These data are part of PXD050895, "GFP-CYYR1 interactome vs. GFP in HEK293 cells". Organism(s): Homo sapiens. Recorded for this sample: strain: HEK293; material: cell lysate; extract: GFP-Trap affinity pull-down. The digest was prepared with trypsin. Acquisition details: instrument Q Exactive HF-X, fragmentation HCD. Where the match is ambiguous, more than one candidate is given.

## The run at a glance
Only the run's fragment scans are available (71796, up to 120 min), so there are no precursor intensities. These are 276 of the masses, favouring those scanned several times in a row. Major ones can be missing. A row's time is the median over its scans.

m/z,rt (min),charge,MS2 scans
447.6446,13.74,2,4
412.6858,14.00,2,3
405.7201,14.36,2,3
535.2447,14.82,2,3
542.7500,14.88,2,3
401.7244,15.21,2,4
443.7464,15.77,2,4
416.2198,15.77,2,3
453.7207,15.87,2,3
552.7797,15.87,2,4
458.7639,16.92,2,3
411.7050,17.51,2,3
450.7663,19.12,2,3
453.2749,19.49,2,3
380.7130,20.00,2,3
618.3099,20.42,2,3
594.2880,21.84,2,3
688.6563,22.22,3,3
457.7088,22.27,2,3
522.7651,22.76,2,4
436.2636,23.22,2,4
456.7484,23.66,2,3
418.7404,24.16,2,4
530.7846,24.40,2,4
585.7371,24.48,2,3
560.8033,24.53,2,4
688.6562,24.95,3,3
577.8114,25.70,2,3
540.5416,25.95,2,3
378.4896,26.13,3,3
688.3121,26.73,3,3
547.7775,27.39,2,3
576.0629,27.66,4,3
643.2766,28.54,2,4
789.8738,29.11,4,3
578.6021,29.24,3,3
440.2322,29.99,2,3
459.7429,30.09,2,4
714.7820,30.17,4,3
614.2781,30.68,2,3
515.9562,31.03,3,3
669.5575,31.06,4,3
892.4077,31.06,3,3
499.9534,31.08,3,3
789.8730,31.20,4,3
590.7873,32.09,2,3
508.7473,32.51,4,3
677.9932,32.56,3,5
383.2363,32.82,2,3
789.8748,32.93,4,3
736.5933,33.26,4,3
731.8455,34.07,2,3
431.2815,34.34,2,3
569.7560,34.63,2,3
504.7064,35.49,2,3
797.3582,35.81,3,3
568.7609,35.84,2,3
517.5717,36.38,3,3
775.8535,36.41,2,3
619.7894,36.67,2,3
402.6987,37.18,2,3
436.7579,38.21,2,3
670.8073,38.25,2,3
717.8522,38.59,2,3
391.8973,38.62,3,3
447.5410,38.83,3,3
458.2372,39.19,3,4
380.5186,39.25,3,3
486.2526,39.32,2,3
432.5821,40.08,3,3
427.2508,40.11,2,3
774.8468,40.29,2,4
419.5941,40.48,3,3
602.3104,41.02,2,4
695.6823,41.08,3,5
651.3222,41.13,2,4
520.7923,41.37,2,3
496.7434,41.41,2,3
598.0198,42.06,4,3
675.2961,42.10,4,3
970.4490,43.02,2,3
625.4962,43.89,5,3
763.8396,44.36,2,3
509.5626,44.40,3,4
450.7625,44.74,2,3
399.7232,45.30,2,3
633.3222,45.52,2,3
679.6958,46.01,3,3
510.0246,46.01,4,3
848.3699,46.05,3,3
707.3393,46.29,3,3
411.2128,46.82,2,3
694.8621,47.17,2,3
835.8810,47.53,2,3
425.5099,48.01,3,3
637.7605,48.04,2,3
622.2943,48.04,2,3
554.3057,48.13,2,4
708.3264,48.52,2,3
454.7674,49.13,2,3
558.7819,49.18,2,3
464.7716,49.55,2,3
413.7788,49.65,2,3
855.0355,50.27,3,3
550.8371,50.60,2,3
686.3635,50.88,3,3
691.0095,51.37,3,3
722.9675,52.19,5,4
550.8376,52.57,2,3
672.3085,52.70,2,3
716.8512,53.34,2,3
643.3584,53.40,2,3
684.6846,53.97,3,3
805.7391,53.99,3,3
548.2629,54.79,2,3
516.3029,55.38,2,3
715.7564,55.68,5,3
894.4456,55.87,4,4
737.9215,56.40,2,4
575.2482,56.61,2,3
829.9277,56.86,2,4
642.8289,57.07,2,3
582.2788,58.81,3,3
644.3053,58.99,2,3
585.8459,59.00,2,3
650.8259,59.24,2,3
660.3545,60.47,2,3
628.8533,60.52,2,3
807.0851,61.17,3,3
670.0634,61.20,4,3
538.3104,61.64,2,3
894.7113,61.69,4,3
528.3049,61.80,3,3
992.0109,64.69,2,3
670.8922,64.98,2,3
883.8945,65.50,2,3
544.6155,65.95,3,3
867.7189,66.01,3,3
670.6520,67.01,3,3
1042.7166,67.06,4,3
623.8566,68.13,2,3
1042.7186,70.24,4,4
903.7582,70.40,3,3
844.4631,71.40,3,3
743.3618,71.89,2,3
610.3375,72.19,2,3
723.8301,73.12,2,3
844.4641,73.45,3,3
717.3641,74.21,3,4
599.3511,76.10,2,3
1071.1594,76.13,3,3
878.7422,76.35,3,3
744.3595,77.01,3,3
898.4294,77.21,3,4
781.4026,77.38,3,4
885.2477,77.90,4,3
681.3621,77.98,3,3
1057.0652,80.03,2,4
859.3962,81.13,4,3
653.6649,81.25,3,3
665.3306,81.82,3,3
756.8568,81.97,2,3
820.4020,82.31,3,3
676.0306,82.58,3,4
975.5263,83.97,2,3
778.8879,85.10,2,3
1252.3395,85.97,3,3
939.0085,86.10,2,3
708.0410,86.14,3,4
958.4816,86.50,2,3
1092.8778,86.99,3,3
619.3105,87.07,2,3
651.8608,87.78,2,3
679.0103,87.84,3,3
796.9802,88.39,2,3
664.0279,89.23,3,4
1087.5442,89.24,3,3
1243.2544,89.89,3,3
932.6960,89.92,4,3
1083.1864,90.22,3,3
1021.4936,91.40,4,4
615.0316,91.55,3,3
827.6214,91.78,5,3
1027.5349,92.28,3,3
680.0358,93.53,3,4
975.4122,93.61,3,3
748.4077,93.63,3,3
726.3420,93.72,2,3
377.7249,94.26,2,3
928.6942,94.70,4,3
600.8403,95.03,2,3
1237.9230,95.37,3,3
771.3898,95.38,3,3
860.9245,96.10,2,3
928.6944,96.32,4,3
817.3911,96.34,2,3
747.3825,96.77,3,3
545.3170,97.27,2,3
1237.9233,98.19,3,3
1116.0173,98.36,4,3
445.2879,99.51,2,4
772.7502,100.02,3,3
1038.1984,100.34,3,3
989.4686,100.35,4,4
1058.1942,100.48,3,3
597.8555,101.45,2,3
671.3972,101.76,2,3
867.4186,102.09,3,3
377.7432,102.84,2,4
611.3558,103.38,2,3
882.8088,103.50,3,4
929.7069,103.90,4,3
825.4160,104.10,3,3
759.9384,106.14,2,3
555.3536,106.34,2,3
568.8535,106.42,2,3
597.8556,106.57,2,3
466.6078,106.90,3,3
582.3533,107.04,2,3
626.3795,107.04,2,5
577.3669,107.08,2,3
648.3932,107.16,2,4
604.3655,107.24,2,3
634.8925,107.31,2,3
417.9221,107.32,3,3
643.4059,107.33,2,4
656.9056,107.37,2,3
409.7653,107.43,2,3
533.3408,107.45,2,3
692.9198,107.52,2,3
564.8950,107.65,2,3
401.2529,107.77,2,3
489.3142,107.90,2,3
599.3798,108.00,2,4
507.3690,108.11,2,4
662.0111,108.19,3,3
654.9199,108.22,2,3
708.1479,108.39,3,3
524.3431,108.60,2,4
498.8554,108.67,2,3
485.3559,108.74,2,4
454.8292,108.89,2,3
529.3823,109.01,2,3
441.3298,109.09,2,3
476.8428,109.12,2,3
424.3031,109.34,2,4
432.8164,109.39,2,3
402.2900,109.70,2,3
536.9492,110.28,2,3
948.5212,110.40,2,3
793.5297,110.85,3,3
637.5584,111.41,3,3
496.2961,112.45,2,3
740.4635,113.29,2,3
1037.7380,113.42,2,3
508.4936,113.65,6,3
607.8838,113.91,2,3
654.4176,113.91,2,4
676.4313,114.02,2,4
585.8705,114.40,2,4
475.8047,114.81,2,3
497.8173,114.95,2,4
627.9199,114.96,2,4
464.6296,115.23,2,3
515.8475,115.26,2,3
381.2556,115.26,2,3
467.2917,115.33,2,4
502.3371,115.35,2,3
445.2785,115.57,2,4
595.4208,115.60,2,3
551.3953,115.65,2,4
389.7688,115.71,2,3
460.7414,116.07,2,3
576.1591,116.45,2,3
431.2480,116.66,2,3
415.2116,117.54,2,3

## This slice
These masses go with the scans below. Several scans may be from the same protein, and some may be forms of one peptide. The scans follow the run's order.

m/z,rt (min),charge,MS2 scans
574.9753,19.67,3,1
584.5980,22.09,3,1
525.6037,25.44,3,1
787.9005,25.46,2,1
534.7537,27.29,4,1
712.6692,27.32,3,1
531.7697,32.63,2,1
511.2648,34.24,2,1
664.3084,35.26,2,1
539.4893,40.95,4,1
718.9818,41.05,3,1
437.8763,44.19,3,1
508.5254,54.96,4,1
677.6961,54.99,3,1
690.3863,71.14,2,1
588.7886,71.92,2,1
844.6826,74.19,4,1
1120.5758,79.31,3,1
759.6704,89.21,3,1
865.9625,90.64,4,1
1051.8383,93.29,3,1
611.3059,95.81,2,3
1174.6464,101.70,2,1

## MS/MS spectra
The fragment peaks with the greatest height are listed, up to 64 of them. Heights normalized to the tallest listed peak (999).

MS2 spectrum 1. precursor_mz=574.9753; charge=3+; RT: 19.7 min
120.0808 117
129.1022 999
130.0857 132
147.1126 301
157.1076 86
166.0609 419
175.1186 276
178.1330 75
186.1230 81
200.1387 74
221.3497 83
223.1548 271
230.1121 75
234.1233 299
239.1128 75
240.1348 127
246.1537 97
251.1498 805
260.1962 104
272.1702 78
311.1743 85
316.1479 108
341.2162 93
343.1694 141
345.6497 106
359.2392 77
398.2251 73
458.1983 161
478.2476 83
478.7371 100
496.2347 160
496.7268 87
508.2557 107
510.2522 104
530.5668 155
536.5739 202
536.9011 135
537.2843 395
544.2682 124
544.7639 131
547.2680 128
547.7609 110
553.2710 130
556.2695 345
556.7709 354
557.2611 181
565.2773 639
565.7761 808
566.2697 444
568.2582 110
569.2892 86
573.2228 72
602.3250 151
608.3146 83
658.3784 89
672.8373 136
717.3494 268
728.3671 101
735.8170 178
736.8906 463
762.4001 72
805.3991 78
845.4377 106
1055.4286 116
Top candidate: LHKEIEQKDNEIAR
Assignment confidence: firm
Source protein: Geminin (GMNN, O75496)
Labelled peaks: [(175.1186, "y1"), (246.1537, "y2"), (359.2392, "y3"), (602.3250, "y5"), (717.3494, "y6"), (845.4377, "y7"), (608.3146, "y10++"), (672.8373, "y11++"), (736.8906, "y12++"), (251.1498, "b2"), (157.1076, "y1-H2O"), (478.2476, "y8-H2O++"), (478.7371, "y8-NH3++"), (728.3671, "y12-NH3++"), (223.1548, "a2"), (569.2892, "precursor-NH3+++")]

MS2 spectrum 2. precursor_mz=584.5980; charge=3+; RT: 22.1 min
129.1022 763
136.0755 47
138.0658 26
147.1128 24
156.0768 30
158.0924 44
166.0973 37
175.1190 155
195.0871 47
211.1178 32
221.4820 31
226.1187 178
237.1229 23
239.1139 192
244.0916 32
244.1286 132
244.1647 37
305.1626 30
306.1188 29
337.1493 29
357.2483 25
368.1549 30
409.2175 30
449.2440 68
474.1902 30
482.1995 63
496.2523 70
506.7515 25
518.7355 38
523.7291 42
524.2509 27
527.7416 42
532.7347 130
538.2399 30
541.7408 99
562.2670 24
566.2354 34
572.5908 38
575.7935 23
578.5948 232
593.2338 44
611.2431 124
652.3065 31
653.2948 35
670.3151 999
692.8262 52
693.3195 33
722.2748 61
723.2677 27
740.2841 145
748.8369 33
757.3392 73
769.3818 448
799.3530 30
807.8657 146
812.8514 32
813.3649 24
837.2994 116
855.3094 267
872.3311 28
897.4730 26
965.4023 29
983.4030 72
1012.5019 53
Top candidate: HTENEEDKVSSSSFR
Assignment confidence: firm
Source protein: Bifunctional coenzyme A synthase (COASY, Q13057)
Labelled peaks: [(175.1190, "y1"), (409.2175, "y3"), (496.2523, "y4"), (670.3151, "y6"), (769.3818, "y7"), (897.4730, "y8"), (449.2440, "y8++"), (1012.5019, "y9"), (506.7515, "y9++"), (692.8262, "y12++"), (757.3392, "y13++"), (807.8657, "y14++"), (239.1139, "b2"), (368.1549, "b3"), (482.1995, "b4"), (611.2431, "b5"), (306.1188, "b5++"), (740.2841, "b6"), (855.3094, "b7"), (983.4030, "b8"), (541.7408, "b9++"), (158.0924, "y1-NH3"), (305.1626, "y2-NH3"), (652.3065, "y6-H2O"), (653.2948, "y6-NH3"), (562.2670, "y10-H2O++"), (748.8369, "y13-NH3++"), (799.3530, "y14-NH3++"), (593.2338, "b5-H2O"), (722.2748, "b6-H2O"), (723.2677, "b6-NH3"), (837.2994, "b7-H2O"), (965.4023, "b8-H2O"), (532.7347, "b9-H2O++"), (211.1178, "a2"), (578.5948, "precursor-H2O+++"), (244.0916, "internal EN"), (244.1286, "internal DK")]

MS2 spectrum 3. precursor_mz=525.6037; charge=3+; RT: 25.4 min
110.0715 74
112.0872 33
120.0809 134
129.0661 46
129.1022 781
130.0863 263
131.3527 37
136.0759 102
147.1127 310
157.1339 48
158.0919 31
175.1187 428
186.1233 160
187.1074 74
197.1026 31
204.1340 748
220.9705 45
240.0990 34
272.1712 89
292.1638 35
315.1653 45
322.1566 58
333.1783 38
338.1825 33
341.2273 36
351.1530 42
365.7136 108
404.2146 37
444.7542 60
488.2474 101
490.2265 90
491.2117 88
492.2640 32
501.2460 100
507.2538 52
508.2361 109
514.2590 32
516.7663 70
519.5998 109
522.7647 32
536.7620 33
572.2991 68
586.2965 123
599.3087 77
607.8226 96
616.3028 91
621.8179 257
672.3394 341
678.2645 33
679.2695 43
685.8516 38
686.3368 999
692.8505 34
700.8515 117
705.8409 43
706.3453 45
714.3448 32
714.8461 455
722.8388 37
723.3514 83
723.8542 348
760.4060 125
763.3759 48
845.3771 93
Top candidate: LAREEMDRAVAEGK
Assignment confidence: firm
Source protein: Bifunctional coenzyme A synthase (COASY, Q13057)
Labelled peaks: [(147.1127, "y1"), (204.1340, "y2"), (333.1783, "y3"), (404.2146, "y4"), (365.7136, "y7++"), (341.2273, "b3"), (599.3087, "b5"), (845.3771, "b7"), (501.2460, "b8++"), (536.7620, "b9++"), (586.2965, "b10++"), (621.8179, "b11++"), (686.3368, "b12++"), (714.8461, "b13++"), (129.1022, "y1-H2O"), (130.0863, "y1-NH3"), (186.1233, "y2-H2O"), (187.1074, "y2-NH3"), (315.1653, "y3-H2O"), (722.8388, "y13-NH3++"), (705.8409, "b13-H2O++"), (706.3453, "b13-NH3++"), (157.1339, "a2"), (519.5998, "precursor-H2O+++"), (112.0872, "immonium R-NH3")]

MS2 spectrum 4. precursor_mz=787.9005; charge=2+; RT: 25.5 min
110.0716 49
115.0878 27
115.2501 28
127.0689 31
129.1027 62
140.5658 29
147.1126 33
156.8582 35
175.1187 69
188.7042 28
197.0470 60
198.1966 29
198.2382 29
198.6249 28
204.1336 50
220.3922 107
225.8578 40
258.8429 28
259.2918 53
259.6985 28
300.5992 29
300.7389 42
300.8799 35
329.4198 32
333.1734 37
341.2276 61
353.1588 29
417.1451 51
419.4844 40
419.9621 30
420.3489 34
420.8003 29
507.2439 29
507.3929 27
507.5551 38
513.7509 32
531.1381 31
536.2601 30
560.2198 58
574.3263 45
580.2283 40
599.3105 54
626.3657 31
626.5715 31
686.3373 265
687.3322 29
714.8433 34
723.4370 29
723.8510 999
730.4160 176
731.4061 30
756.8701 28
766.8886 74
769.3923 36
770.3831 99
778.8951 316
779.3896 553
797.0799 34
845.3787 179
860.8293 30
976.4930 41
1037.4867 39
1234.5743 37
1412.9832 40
Same neutral mass as scan 3, in a different charge state and at about the same time. The peaks in common include scan 3's b3, b5, b7, b12++, b13++, y1, y2 and y3.
Top candidate: LAREEMDRAVAEGK
Assignment confidence: firm
Source protein: Bifunctional coenzyme A synthase (COASY, Q13057)
Labelled peaks: [(147.1126, "y1"), (204.1336, "y2"), (333.1734, "y3"), (574.3263, "y6"), (730.4160, "y7"), (976.4930, "y9"), (1234.5743, "y11"), (341.2276, "b3"), (599.3105, "b5"), (845.3787, "b7"), (686.3373, "b12++"), (714.8433, "b13++"), (129.1027, "y1-H2O"), (687.3322, "y12-NH3++"), (778.8951, "precursor-H2O++"), (779.3896, "precursor-NH3++")]

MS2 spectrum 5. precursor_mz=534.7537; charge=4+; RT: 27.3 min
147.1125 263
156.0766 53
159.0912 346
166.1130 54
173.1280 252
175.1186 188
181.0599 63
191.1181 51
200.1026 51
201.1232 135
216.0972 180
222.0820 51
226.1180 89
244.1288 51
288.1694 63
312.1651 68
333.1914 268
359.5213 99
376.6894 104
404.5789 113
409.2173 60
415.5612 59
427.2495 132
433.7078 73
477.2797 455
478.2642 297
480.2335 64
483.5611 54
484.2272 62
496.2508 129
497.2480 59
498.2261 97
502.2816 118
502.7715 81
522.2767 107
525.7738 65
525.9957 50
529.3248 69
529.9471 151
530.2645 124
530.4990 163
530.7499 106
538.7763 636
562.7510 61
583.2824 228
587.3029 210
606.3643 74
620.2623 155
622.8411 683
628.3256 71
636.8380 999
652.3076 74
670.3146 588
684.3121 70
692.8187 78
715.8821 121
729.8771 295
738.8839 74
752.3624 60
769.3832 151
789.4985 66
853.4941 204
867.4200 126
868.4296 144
Against scan 2, the neutral mass is about 384.21 Da heavier. The peaks in common include that scan's y1, y3, y4, y6, y7 and y12++. Moved by the same mass, divided by the ion's charge: scan 2's b3 to 752.3624 (b6 here), b5++ to 498.2261 (b8++ here).
Top candidate: DLRHTENEEDKVSSSSFR
Assignment confidence: firm
Source protein: Bifunctional coenzyme A synthase (COASY, Q13057)
Labelled peaks: [(175.1186, "y1"), (409.2173, "y3"), (496.2508, "y4"), (583.2824, "y5"), (670.3146, "y6"), (769.3832, "y7"), (692.8187, "y12++"), (522.2767, "b4"), (312.1651, "b5++"), (752.3624, "b6"), (376.6894, "b6++"), (433.7078, "b7++"), (498.2261, "b8++"), (562.7510, "b9++"), (620.2623, "b10++"), (684.3121, "b11++"), (652.3076, "y6-H2O"), (201.1232, "a2"), (530.4990, "precursor-NH3++++"), (530.7499, "precursor-NH3++++ 13C")]

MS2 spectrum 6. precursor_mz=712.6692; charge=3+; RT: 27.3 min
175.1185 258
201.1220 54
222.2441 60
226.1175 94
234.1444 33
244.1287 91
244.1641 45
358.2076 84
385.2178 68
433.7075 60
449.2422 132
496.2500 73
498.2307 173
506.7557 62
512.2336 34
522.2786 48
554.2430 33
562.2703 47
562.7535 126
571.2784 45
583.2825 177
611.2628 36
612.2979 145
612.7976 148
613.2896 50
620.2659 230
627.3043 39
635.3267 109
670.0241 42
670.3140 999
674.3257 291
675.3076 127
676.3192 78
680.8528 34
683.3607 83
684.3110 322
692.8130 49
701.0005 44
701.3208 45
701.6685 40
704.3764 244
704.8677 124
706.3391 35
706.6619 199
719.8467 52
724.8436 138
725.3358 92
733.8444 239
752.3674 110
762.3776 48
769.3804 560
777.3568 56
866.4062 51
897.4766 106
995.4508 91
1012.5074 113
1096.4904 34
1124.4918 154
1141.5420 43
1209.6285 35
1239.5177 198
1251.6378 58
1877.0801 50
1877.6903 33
The same neutral mass as scan 5, in a different charge state and at about the same time. Shared peaks include scan 5's b10++, b11++, y1, y4, y5, y6, y7 and y12++.
Top candidate: DLRHTENEEDKVSSSSFR
Assignment confidence: firm
Source protein: Bifunctional coenzyme A synthase (COASY, Q13057)
Labelled peaks: [(175.1185, "y1"), (496.2500, "y4"), (583.2825, "y5"), (670.3140, "y6"), (769.3804, "y7"), (897.4766, "y8"), (449.2422, "y8++"), (1012.5074, "y9"), (506.7557, "y9++"), (1141.5420, "y10"), (571.2784, "y10++"), (692.8130, "y12++"), (674.3257, "y17+++"), (385.2178, "b3"), (522.2786, "b4"), (752.3674, "b6"), (866.4062, "b7"), (433.7075, "b7++"), (995.4508, "b8"), (498.2307, "b8++"), (1124.4918, "b9"), (562.7535, "b9++"), (1239.5177, "b10"), (620.2659, "b10++"), (684.3110, "b11++"), (733.8444, "b12++"), (777.3568, "b13++"), (562.2703, "y10-H2O++"), (554.2430, "b9-NH3++"), (611.2628, "b10-H2O++"), (675.3076, "b11-H2O++"), (724.8436, "b12-H2O++"), (725.3358, "b12-NH3++"), (201.1220, "a2"), (706.6619, "precursor-H2O+++"), (244.1287, "internal DK")]

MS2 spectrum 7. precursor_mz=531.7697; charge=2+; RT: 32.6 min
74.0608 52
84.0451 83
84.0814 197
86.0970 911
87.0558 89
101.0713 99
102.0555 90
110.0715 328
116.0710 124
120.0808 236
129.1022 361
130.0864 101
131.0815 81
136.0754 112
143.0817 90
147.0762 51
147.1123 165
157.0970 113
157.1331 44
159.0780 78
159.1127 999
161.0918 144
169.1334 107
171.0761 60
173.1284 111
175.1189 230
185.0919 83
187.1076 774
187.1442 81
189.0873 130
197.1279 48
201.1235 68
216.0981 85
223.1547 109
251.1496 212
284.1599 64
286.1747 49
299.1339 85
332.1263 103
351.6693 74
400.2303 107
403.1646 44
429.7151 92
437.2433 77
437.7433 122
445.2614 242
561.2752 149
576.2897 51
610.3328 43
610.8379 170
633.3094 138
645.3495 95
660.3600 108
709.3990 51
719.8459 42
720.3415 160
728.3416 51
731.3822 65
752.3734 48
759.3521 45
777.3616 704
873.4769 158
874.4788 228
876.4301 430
Top candidate: SVVGSGSWQR
Assignment confidence: firm
Source protein: Myomesin-2 (MYOM2, P54296)
Labelled peaks: [(175.1189, "y1"), (576.2897, "y4"), (633.3094, "y5"), (720.3415, "y6"), (777.3616, "y7"), (876.4301, "y8"), (187.1076, "b2"), (286.1747, "b3"), (351.6693, "y6-H2O++"), (759.3521, "y7-H2O"), (429.7151, "y8-H2O++"), (159.1127, "a2"), (84.0451, "immonium Q-NH3"), (101.0713, "immonium Q")]

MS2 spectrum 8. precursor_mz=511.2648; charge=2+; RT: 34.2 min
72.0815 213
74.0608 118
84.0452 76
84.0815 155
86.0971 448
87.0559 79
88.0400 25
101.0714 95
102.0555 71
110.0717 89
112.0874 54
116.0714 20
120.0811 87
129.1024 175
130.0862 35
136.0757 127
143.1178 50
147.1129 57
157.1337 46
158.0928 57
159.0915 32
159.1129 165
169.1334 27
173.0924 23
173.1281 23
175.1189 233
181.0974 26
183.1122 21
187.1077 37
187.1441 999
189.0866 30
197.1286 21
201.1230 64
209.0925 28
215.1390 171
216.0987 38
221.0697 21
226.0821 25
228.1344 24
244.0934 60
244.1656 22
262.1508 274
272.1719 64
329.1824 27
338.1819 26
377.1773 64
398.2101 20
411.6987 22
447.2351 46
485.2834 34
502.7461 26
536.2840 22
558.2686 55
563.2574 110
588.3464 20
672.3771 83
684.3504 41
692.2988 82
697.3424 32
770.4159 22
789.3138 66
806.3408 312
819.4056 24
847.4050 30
Top candidate: [Gln->pyro-Glu]-QPVRGYYR
Assignment confidence: firm
Source protein: Bifunctional coenzyme A synthase (COASY, Q13057)
Labelled peaks: [(175.1189, "y1"), (338.1819, "y2"), (558.2686, "y4"), (209.0925, "b2"), (684.3504, "b6"), (847.4050, "b7"), (158.0928, "y1-NH3"), (697.3424, "y5-NH3"), (447.2351, "b4-NH3"), (84.0452, "a1"), (181.0974, "a2"), (502.7461, "precursor-NH3++"), (72.0815, "immonium V"), (101.0714, "immonium Q"), (112.0874, "immonium R-NH3"), (136.0757, "immonium Y")]
Another precursor seems to contribute: TLNEWDSR (2+), giving b2 215.1390, y2 262.1508, b3 329.1824, y3 377.1773, y4 563.2574, y5 692.2988, y6 806.3408

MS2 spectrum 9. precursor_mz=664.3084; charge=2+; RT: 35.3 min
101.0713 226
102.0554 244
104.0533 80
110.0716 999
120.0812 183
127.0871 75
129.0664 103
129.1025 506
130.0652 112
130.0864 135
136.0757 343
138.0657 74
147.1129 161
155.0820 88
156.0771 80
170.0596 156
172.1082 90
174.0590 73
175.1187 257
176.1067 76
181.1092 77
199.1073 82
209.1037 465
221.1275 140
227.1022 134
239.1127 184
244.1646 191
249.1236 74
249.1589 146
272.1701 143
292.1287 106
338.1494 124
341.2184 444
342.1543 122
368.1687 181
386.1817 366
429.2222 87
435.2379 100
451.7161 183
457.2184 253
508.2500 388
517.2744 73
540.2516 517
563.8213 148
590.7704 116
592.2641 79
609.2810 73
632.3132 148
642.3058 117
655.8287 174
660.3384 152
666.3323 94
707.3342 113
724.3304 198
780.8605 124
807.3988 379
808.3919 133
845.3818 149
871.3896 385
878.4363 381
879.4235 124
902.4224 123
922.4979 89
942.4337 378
Top candidate: FTHAFSSDLM[Oxidation]R
Assignment confidence: firm
Source protein: Fructose-2,6-bisphosphatase TIGAR (TIGAR, Q9NQ88)
Labelled peaks: [(175.1187, "y1"), (435.2379, "y3"), (724.3304, "y6"), (871.3896, "y7"), (942.4337, "y8"), (540.2516, "y9++"), (590.7704, "y10++"), (249.1236, "b2"), (386.1817, "b3"), (457.2184, "b4"), (807.3988, "y7-CH4SO"), (878.4363, "y8-CH4SO"), (508.2500, "y9-CH4SO++"), (368.1687, "b3-H2O"), (221.1275, "a2"), (429.2222, "a4"), (632.3132, "precursor-CH4SO++"), (104.0533, "immonium M"), (110.0716, "immonium H"), (120.0812, "immonium F")]

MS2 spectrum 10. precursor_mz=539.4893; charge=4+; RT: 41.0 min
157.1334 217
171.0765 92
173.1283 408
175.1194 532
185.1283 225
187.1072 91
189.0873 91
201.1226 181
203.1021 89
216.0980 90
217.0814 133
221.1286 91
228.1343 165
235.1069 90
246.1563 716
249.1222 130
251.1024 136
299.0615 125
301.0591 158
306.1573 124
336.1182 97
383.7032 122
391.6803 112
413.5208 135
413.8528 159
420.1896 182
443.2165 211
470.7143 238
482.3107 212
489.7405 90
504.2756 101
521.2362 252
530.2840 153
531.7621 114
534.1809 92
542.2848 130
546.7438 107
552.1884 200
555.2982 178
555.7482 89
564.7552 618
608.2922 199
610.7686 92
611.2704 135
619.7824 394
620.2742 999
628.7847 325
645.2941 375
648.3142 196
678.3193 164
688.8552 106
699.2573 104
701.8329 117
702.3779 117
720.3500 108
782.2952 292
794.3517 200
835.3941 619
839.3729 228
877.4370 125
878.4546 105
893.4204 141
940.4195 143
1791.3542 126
Top candidate: YGDSEFTVQSTTGHCVHMR
Assignment confidence: firm
Source protein: Heterogeneous nuclear ribonucleoprotein F (HNRNPF, P52597)
Labelled peaks: [(175.1194, "y1"), (306.1573, "y2"), (443.2165, "y3"), (542.2848, "y4"), (645.2941, "y5"), (391.6803, "y6++"), (839.3729, "y7"), (420.1896, "y7++"), (940.4195, "y8"), (470.7143, "y8++"), (521.2362, "y9++"), (564.7552, "y10++"), (628.7847, "y11++"), (678.3193, "y12++"), (336.1182, "b3"), (552.1884, "b5"), (699.2573, "b6"), (555.7482, "y10-H2O++"), (619.7824, "y11-H2O++"), (620.2742, "y11-NH3++"), (534.1809, "b5-H2O"), (782.2952, "b7-H2O"), (171.0765, "internal ST-H2O"), (173.1283, "internal TV-CO"), (189.0873, "internal ST"), (201.1226, "internal TV"), (203.1021, "internal TT"), (216.0980, "internal QS"), (217.0814, "internal SE"), (221.1286, "internal FT-CO"), (228.1343, "internal VQ"), (249.1222, "internal FT")]

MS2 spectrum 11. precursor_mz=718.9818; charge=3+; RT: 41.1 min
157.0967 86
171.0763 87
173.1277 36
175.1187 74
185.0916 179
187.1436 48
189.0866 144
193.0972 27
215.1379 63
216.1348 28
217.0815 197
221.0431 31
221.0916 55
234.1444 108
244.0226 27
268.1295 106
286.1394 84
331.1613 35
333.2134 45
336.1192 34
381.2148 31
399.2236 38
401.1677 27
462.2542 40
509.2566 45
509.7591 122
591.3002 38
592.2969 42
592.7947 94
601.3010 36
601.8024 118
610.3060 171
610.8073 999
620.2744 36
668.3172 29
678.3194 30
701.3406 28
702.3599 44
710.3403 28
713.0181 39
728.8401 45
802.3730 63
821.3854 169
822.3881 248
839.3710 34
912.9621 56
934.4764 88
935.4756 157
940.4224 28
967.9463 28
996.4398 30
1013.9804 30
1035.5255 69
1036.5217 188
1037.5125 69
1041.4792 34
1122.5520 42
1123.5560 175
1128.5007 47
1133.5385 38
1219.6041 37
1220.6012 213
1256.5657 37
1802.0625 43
Same neutral mass as scan 10, in a different charge state and at about the same time. Shared peaks include that scan's b3, y1, y7, y8 and y12++.
Top candidate: YGDSEFTVQSTTGHCVHMR
Assignment confidence: good
Source protein: Heterogeneous nuclear ribonucleoprotein F (HNRNPF, P52597)
Labelled peaks: [(175.1187, "y1"), (839.3710, "y7"), (940.4224, "y8"), (1041.4792, "y9"), (1128.5007, "y10"), (1256.5657, "y11"), (678.3194, "y12++"), (728.8401, "y13++"), (802.3730, "y14++"), (996.4398, "y18++"), (221.0916, "b2"), (336.1192, "b3"), (620.2744, "y11-NH3++"), (193.0972, "a2")]
Another precursor seems to contribute: TDPSTLTEEEVSK (2+), giving b2 217.0815, y2 234.1444, y3 333.2134, b4 401.1677, y4 462.2542, y5 591.3002, y7 821.3854, y8 934.4764, y9 1035.5255, y10 1122.5520, y11 1219.6041

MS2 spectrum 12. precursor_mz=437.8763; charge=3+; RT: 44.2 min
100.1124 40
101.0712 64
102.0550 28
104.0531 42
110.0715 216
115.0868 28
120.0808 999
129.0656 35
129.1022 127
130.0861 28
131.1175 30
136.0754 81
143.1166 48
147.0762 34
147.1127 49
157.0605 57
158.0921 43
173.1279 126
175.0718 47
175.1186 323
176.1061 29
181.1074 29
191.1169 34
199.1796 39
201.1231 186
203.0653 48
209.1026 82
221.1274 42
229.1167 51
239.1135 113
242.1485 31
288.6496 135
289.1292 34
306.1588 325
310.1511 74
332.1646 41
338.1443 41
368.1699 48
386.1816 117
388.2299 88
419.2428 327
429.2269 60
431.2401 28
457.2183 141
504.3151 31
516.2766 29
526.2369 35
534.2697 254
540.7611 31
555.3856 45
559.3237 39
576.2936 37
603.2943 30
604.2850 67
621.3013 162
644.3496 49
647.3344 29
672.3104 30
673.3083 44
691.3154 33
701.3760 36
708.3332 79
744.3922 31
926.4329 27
Relative to scan 9, the neutral mass is about 16.00 Da lighter. Shared peaks include scan 9's b3, b4 and y1. Shifted by that mass: scan 9's y3 to 419.2428, y6 to 708.3332, y8 to 926.4329.
Top candidate: FTHAFSSDLMR
Assignment confidence: firm
Source protein: Fructose-2,6-bisphosphatase TIGAR (TIGAR, Q9NQ88)
Labelled peaks: [(175.1186, "y1"), (306.1588, "y2"), (419.2428, "y3"), (534.2697, "y4"), (621.3013, "y5"), (708.3332, "y6"), (926.4329, "y8"), (386.1816, "b3"), (457.2183, "b4"), (604.2850, "b5"), (691.3154, "b6"), (158.0921, "y1-NH3"), (289.1292, "y2-NH3"), (603.2943, "y5-H2O"), (368.1699, "b3-H2O"), (673.3083, "b6-H2O"), (221.1274, "a2"), (429.2269, "a4"), (576.2936, "a5"), (147.0762, "internal SS-CO"), (157.0605, "internal SS-H2O"), (175.0718, "internal SS"), (181.1074, "internal HA-CO"), (201.1231, "internal DL-CO"), (203.0653, "internal SD"), (209.1026, "internal HA"), (229.1167, "internal DL"), (239.1135, "internal TH"), (310.1511, "internal THA"), (104.0531, "immonium M"), (110.0715, "immonium H"), (120.0808, "immonium F")]

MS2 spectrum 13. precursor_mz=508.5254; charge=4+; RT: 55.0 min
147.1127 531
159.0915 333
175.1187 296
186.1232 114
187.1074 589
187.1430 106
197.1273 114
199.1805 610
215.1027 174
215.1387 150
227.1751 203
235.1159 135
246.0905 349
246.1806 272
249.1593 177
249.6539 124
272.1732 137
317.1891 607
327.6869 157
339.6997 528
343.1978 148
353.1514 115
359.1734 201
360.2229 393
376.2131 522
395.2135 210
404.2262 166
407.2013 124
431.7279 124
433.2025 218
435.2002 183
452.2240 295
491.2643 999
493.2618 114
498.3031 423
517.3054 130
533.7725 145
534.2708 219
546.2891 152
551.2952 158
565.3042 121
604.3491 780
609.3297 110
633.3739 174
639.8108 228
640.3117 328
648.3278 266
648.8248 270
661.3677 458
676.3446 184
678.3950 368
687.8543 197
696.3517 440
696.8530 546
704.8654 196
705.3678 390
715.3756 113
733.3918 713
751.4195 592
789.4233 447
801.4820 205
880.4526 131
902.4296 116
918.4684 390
Top candidate: QSHVVLSTLWEPHITQR
Assignment confidence: firm
Source protein: Bifunctional coenzyme A synthase (COASY, Q13057)
Labelled peaks: [(175.1187, "y1"), (404.2262, "y3"), (517.3054, "y4"), (327.6869, "y5++"), (880.4526, "y7"), (533.7725, "y8++"), (353.1514, "b3"), (452.2240, "b4"), (551.2952, "b5"), (751.4195, "b7"), (376.2131, "b7++"), (431.7279, "y7-H2O++"), (435.2002, "b4-NH3"), (534.2708, "b5-NH3"), (733.3918, "b7-H2O"), (343.1978, "internal ITQ"), (159.0915, "immonium W")]

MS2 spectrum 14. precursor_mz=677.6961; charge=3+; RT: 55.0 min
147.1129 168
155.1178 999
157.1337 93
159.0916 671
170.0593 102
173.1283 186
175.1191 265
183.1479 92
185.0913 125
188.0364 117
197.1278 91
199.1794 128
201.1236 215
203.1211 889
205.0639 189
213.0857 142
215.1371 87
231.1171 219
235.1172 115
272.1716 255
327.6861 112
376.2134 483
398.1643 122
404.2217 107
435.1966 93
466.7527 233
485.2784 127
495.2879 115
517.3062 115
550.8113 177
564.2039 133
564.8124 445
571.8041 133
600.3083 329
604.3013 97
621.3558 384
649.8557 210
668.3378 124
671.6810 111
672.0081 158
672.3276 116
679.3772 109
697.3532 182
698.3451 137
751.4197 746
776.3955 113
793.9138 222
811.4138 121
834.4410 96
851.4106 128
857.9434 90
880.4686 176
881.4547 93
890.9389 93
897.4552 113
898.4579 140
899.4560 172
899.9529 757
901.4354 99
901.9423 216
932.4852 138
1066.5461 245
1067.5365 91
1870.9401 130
Same neutral mass as scan 13, in a different charge state and at about the same time. Recurring here: that scan's b7, b7++, y1, y3, y4, y5++ and y7.
Top candidate: QSHVVLSTLWEPHITQR
Assignment confidence: good
Source protein: Bifunctional coenzyme A synthase (COASY, Q13057)
Labelled peaks: [(175.1191, "y1"), (404.2217, "y3"), (517.3062, "y4"), (327.6861, "y5++"), (880.4686, "y7"), (1066.5461, "y8"), (751.4197, "b7"), (376.2134, "b7++"), (435.1966, "b4-NH3"), (834.4410, "b8-H2O"), (671.6810, "precursor-H2O+++"), (159.0916, "immonium W")]

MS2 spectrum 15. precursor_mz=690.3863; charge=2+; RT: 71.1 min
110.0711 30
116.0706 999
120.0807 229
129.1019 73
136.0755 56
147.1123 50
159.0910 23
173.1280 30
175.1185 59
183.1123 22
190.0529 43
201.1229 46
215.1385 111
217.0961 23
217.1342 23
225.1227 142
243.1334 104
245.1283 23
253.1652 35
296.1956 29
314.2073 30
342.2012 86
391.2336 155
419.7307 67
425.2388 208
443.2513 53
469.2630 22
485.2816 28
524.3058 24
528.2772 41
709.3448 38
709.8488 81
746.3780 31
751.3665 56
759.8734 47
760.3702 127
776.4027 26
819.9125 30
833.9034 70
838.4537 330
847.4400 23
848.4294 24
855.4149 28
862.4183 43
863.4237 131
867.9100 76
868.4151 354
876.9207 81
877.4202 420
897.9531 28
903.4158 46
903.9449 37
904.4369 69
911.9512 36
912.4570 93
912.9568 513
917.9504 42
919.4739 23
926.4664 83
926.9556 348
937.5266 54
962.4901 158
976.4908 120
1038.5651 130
Top candidate: [Acetyl]-SLVTVPFYQKR
Assignment confidence: firm
Source protein: Myomesin-2 (MYOM2, P54296)
Labelled peaks: [(175.1185, "y1"), (838.4537, "y6"), (419.7307, "y6++"), (937.5266, "y7"), (469.2630, "y7++"), (1038.5651, "y8"), (243.1334, "b2"), (342.2012, "b3"), (443.2513, "b4"), (225.1227, "b2-H2O"), (425.2388, "b4-H2O"), (524.3058, "b5-H2O"), (215.1385, "a2"), (314.2073, "a3"), (120.0807, "immonium F"), (136.0755, "immonium Y")]

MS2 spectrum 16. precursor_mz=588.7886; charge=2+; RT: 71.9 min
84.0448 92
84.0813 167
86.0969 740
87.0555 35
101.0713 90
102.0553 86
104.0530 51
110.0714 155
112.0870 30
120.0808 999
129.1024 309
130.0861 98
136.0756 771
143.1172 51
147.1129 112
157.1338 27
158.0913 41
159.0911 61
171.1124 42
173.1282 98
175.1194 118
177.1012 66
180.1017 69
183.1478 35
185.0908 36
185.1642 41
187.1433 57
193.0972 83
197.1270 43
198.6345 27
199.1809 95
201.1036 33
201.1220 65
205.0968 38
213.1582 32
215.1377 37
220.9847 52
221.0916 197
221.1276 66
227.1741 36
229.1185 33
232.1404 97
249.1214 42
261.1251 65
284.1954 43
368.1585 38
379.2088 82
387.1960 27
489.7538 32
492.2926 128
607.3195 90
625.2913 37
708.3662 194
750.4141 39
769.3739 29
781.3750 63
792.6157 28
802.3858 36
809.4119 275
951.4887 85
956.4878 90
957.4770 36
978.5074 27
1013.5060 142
Top candidate: YGFTTDLFGR
Assignment confidence: firm
Source protein: Heterogeneous nuclear ribonucleoprotein F (HNRNPF, P52597)
Labelled peaks: [(175.1194, "y1"), (232.1404, "y2"), (379.2088, "y3"), (492.2926, "y4"), (607.3195, "y5"), (708.3662, "y6"), (809.4119, "y7"), (956.4878, "y8"), (1013.5060, "y9"), (221.0916, "b2"), (368.1585, "b3"), (158.0913, "y1-NH3"), (193.0972, "a2"), (177.1012, "internal GF-CO"), (201.1220, "internal DL-CO"), (205.0968, "internal GF"), (221.1276, "internal FT-CO"), (229.1185, "internal DL"), (249.1214, "internal FT"), (86.0969, "immonium L/I"), (112.0870, "immonium R-NH3"), (120.0808, "immonium F"), (136.0756, "immonium Y")]

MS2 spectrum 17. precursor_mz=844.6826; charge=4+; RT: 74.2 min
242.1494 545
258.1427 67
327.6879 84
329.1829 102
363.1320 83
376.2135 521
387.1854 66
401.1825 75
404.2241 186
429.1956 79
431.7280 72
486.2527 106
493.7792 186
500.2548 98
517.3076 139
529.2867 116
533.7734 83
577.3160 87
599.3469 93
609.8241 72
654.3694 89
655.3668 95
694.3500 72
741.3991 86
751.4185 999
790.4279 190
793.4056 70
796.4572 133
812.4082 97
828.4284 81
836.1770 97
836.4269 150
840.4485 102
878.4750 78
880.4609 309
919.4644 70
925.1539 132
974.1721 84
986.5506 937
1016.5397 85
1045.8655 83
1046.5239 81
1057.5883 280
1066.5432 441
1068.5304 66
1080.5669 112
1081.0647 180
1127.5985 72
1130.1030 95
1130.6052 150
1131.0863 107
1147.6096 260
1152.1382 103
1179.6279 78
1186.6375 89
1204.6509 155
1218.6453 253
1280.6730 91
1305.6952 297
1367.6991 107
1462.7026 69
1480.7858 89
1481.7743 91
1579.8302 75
Relative to scan 13, the neutral mass is about 1344.63 Da heavier. The peaks in common include scan 13's y3, y4, y5++, y7 and y8++.
Top candidate: LQSQM[Oxidation]SGQQLVEQSHVVLSTLWEPHITQR
Assignment confidence: firm
Source protein: Bifunctional coenzyme A synthase (COASY, Q13057)
Labelled peaks: [(404.2241, "y3"), (517.3076, "y4"), (654.3694, "y5"), (327.6879, "y5++"), (751.4185, "y6"), (376.2135, "y6++"), (880.4609, "y7"), (1066.5432, "y8"), (533.7734, "y8++"), (1179.6279, "y9"), (1280.6730, "y10"), (1367.6991, "y11"), (1480.7858, "y12"), (790.4279, "y13++"), (1080.5669, "y18++"), (1130.1030, "y19++"), (1186.6375, "y20++"), (242.1494, "b2"), (329.1829, "b3"), (431.7280, "y7-H2O++"), (1305.6952, "y22-H2O++"), (363.1320, "internal SQM[Oxidation]"), (1081.0647, "y18++ 13C"), (1130.6052, "y19++ 13C")]
Another precursor seems to contribute: VETGVLKPGM[Oxidation]VVTFAPVNVTTEVK (3+), giving b4 387.1854, b5 486.2527, y5 577.3160, y9 986.5506, y10 1057.5883, y11 1204.6509

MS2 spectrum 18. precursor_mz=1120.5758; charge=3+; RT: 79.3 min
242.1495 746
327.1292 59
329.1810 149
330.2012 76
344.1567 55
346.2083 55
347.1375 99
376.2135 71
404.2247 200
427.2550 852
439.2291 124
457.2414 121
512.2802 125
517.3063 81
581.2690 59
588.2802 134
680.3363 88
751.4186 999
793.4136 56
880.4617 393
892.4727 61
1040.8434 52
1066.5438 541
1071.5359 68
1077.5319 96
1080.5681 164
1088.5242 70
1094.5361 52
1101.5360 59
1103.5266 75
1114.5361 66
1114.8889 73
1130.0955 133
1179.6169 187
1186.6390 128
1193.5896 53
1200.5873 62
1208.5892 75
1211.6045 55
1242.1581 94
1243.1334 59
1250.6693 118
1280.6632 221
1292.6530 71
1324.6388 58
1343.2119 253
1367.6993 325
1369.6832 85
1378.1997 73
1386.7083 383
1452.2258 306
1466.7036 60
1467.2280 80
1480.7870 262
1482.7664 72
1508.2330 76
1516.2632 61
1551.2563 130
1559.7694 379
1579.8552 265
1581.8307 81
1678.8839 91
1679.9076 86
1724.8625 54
Relative to scan 17, this peptide measures about 16.00 Da lighter. Shared peaks include scan 17's y8, y9, y10, y11, y12, y18++, y19++ and y20++.
Top candidate: LQSQMSGQQLVEQSHVVLSTLWEPHITQR
Assignment confidence: firm
Source protein: Bifunctional coenzyme A synthase (COASY, Q13057)
Labelled peaks: [(404.2247, "y3"), (517.3063, "y4"), (751.4186, "y6"), (376.2135, "y6++"), (880.4617, "y7"), (1066.5438, "y8"), (1179.6169, "y9"), (1280.6632, "y10"), (1367.6993, "y11"), (1480.7870, "y12"), (1579.8552, "y13"), (1080.5681, "y18++"), (1130.0955, "y19++"), (1186.6390, "y20++"), (1250.6693, "y21++"), (1343.2119, "y23++"), (1386.7083, "y24++"), (1452.2258, "y25++"), (1516.2632, "y26++"), (1559.7694, "y27++"), (242.1495, "b2"), (329.1810, "b3"), (457.2414, "b4"), (588.2802, "b5"), (1101.5360, "b10"), (1200.5873, "b11"), (1242.1581, "y21-NH3++"), (1378.1997, "y24-NH3++"), (1551.2563, "y27-NH3++"), (439.2291, "b4-H2O"), (1114.8889, "precursor-NH3+++"), (344.1567, "internal QSQ"), (347.1375, "internal SQM")]

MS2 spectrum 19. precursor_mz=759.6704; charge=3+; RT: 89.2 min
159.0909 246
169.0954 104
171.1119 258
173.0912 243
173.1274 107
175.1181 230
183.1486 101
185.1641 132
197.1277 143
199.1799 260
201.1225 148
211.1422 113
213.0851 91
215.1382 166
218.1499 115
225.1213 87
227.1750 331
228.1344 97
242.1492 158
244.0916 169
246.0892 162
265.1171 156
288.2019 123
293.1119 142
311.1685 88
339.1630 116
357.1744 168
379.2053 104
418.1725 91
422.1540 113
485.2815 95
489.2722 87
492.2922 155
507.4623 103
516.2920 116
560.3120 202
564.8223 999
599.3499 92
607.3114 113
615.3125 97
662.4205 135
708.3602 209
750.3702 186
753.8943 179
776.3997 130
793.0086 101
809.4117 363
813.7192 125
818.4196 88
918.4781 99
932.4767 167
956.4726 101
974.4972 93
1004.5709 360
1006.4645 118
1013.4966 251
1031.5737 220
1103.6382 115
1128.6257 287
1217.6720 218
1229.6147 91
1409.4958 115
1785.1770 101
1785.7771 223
Against scan 16, this peptide measures about 1100.43 Da heavier. Shared peaks include scan 16's y1, y3, y4, y5, y6, y7, y8 and y9.
Top candidate: YEEYSGLSDGYGFTTDLFGR
Assignment confidence: firm
Source protein: Heterogeneous nuclear ribonucleoprotein F (HNRNPF, P52597)
Labelled peaks: [(175.1181, "y1"), (379.2053, "y3"), (492.2922, "y4"), (607.3114, "y5"), (708.3602, "y6"), (809.4117, "y7"), (956.4726, "y8"), (1013.4966, "y9"), (293.1119, "b2"), (422.1540, "b3"), (265.1171, "a2")]

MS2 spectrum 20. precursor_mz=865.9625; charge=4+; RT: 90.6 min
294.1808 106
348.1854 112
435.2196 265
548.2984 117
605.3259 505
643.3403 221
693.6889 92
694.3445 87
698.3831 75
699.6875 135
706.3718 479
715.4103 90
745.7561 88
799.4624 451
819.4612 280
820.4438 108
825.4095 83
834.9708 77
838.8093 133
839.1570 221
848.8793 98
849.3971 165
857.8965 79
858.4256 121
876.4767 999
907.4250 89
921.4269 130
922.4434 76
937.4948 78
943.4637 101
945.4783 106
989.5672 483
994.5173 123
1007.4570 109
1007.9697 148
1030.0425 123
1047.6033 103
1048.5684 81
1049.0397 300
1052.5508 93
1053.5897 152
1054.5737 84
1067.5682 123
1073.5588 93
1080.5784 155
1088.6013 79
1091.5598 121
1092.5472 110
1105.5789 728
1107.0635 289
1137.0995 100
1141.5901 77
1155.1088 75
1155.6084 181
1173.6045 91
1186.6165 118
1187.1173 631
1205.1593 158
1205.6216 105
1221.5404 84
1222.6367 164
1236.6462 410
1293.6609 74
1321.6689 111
Top candidate: M[Oxidation]LGNLLRPPYERPELPTCLYVIGLTGISGSGK
Assignment confidence: good
Source protein: Bifunctional coenzyme A synthase (COASY, Q13057)
Labelled peaks: [(348.1854, "y4"), (435.2196, "y5"), (548.2984, "y6"), (605.3259, "y7"), (706.3718, "y8"), (819.4612, "y9"), (876.4767, "y10"), (989.5672, "y11"), (1048.5684, "y29+++"), (1067.5682, "y30+++"), (1049.0397, "b18++"), (699.6875, "b18+++"), (1105.5789, "b19++"), (1187.1173, "b20++"), (1236.6462, "b21++"), (1321.6689, "b23++"), (994.5173, "y20-NH3++"), (1137.0995, "y22-NH3++")]

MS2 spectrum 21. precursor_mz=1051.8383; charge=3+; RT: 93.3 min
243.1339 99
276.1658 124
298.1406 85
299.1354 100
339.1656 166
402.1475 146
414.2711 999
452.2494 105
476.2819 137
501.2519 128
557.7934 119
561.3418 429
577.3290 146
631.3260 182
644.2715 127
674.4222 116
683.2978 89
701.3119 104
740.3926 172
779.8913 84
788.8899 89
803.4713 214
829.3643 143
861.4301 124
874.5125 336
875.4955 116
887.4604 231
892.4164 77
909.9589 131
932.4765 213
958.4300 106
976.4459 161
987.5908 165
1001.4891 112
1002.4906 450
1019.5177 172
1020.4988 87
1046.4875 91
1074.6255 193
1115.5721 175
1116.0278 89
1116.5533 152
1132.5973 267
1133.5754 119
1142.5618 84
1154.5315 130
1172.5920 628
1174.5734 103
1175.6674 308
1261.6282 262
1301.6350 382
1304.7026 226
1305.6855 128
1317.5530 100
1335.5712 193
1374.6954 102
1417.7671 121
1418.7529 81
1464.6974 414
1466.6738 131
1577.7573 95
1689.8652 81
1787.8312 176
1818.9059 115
Top candidate: EADQKEQFSQGSPSNCLETSLAEIFPLGK
Assignment confidence: firm
Source protein: Fructose-2,6-bisphosphatase TIGAR (TIGAR, Q9NQ88)
Labelled peaks: [(414.2711, "y4"), (561.3418, "y5"), (674.4222, "y6"), (803.4713, "y7"), (874.5125, "y8"), (987.5908, "y9"), (1074.6255, "y10"), (1175.6674, "y11"), (1304.7026, "y12"), (1417.7671, "y13"), (861.4301, "y16++"), (1818.9059, "y17"), (909.9589, "y17++"), (701.3119, "b6"), (829.3643, "b7"), (976.4459, "b8"), (1335.5712, "b12"), (683.2978, "b6-H2O"), (958.4300, "b8-H2O"), (1317.5530, "b12-H2O"), (1466.6738, "b27-H2O++"), (299.1354, "internal PSN"), (402.1475, "internal PSNC"), (644.2715, "internal PSNCLE")]

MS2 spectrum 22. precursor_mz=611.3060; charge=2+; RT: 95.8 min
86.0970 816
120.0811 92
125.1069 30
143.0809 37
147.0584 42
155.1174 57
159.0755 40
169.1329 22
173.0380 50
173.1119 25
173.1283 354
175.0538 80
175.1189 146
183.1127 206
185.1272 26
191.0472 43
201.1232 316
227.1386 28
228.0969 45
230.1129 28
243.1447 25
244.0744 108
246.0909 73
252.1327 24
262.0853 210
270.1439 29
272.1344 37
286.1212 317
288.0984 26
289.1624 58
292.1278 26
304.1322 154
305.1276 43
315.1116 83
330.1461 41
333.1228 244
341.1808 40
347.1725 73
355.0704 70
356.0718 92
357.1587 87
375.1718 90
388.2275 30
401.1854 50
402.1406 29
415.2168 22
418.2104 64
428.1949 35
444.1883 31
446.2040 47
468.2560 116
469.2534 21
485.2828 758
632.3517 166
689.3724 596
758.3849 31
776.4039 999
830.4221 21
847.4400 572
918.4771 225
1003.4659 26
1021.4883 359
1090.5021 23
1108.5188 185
Top candidate: no reliable match

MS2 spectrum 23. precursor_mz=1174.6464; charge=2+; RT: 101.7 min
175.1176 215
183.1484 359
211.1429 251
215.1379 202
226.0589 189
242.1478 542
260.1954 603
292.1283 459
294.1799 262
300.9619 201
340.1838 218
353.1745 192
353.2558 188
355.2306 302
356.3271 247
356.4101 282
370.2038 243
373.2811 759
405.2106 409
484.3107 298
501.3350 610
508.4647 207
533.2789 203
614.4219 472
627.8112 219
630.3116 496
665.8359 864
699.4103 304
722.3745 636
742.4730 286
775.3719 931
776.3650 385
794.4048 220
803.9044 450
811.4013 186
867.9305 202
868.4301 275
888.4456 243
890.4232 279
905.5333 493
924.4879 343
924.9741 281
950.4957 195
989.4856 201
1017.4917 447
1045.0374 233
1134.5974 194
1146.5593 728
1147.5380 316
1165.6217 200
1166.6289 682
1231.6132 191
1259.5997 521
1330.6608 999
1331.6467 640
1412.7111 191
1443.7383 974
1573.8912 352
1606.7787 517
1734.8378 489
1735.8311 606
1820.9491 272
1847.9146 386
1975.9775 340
Top candidate: FRLENDLEELALYQIQLLK
Assignment confidence: firm
Source protein: Bifunctional coenzyme A synthase (COASY, Q13057)
Labelled peaks: [(260.1954, "y2"), (373.2811, "y3"), (501.3350, "y4"), (614.4219, "y5"), (742.4730, "y6"), (905.5333, "y7"), (1573.8912, "y13"), (775.3719, "b6"), (888.4456, "b7"), (1017.4917, "b8"), (1146.5593, "b9"), (1259.5997, "b10"), (630.3116, "b10++"), (1330.6608, "b11"), (665.8359, "b11++"), (1443.7383, "b12"), (722.3745, "b12++"), (1606.7787, "b13"), (803.9044, "b13++"), (1734.8378, "b14"), (867.9305, "b14++"), (1847.9146, "b15"), (924.4879, "b15++"), (1975.9775, "b16"), (1045.0374, "b17++"), (484.3107, "y4-NH3"), (1165.6217, "precursor-H2O++"), (242.1478, "internal QI"), (292.1283, "internal YQ"), (355.2306, "internal IQL"), (370.2038, "internal QIQ"), (405.2106, "internal LYQ"), (868.4301, "b14++ 13C"), (1735.8311, "b14 13C")]

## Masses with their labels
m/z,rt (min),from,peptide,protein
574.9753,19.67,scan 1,LHKEIEQKDNEIAR,GMNN
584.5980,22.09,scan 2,HTENEEDKVSSSSFR,COASY
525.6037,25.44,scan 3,LAREEMDRAVAEGK,COASY
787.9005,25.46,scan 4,LAREEMDRAVAEGK,COASY
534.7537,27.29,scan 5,DLRHTENEEDKVSSSSFR,COASY
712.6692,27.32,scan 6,DLRHTENEEDKVSSSSFR,COASY
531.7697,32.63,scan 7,SVVGSGSWQR,MYOM2
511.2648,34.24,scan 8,[Gln->pyro-Glu]-QPVRGYYR,COASY
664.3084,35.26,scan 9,FTHAFSSDLM[Oxidation]R,TIGAR
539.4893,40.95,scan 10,YGDSEFTVQSTTGHCVHMR,HNRNPF
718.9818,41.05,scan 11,YGDSEFTVQSTTGHCVHMR,HNRNPF
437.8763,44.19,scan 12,FTHAFSSDLMR,TIGAR
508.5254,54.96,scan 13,QSHVVLSTLWEPHITQR,COASY
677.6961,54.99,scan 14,QSHVVLSTLWEPHITQR,COASY
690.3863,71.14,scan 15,[Acetyl]-SLVTVPFYQKR,MYOM2
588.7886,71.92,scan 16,YGFTTDLFGR,HNRNPF
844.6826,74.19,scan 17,LQSQM[Oxidation]SGQQLVEQSHVVLSTLWEPHITQR,COASY
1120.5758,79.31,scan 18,LQSQMSGQQLVEQSHVVLSTLWEPHITQR,COASY
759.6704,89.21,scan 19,YEEYSGLSDGYGFTTDLFGR,HNRNPF
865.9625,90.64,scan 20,M[Oxidation]LGNLLRPPYERPELPTCLYVIGLTGISGSGK,COASY
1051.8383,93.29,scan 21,EADQKEQFSQGSPSNCLETSLAEIFPLGK,TIGAR
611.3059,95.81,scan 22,unassigned,-
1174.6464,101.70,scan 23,FRLENDLEELALYQIQLLK,COASY

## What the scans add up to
- Scans 2, 3, 4, 5, 6, 8, 13, 14, 17, 18, 20 and 23: 8 peptides of Bifunctional coenzyme A synthase (COASY, Q13057). These scans cover residues 186-193, 301-337, 340-371, 451-464 and 515-543 of its 564 residues.
- Scans 7 and 15: 2 peptides of Myomesin-2 (MYOM2, P54296). These scans cover residues 2-12 and 549-558 of its 1465 residues.
- Scans 9, 12 and 21: 2 peptides of Fructose-2,6-bisphosphatase TIGAR (TIGAR, Q9NQ88). These scans cover residues 51-61 and 146-174 of its 270 residues.
- Scans 10, 11, 16 and 19: 3 peptides of Heterogeneous nuclear ribonucleoprotein F (HNRNPF, P52597). These scans cover residues 243-262 and 276-294 of its 415 residues.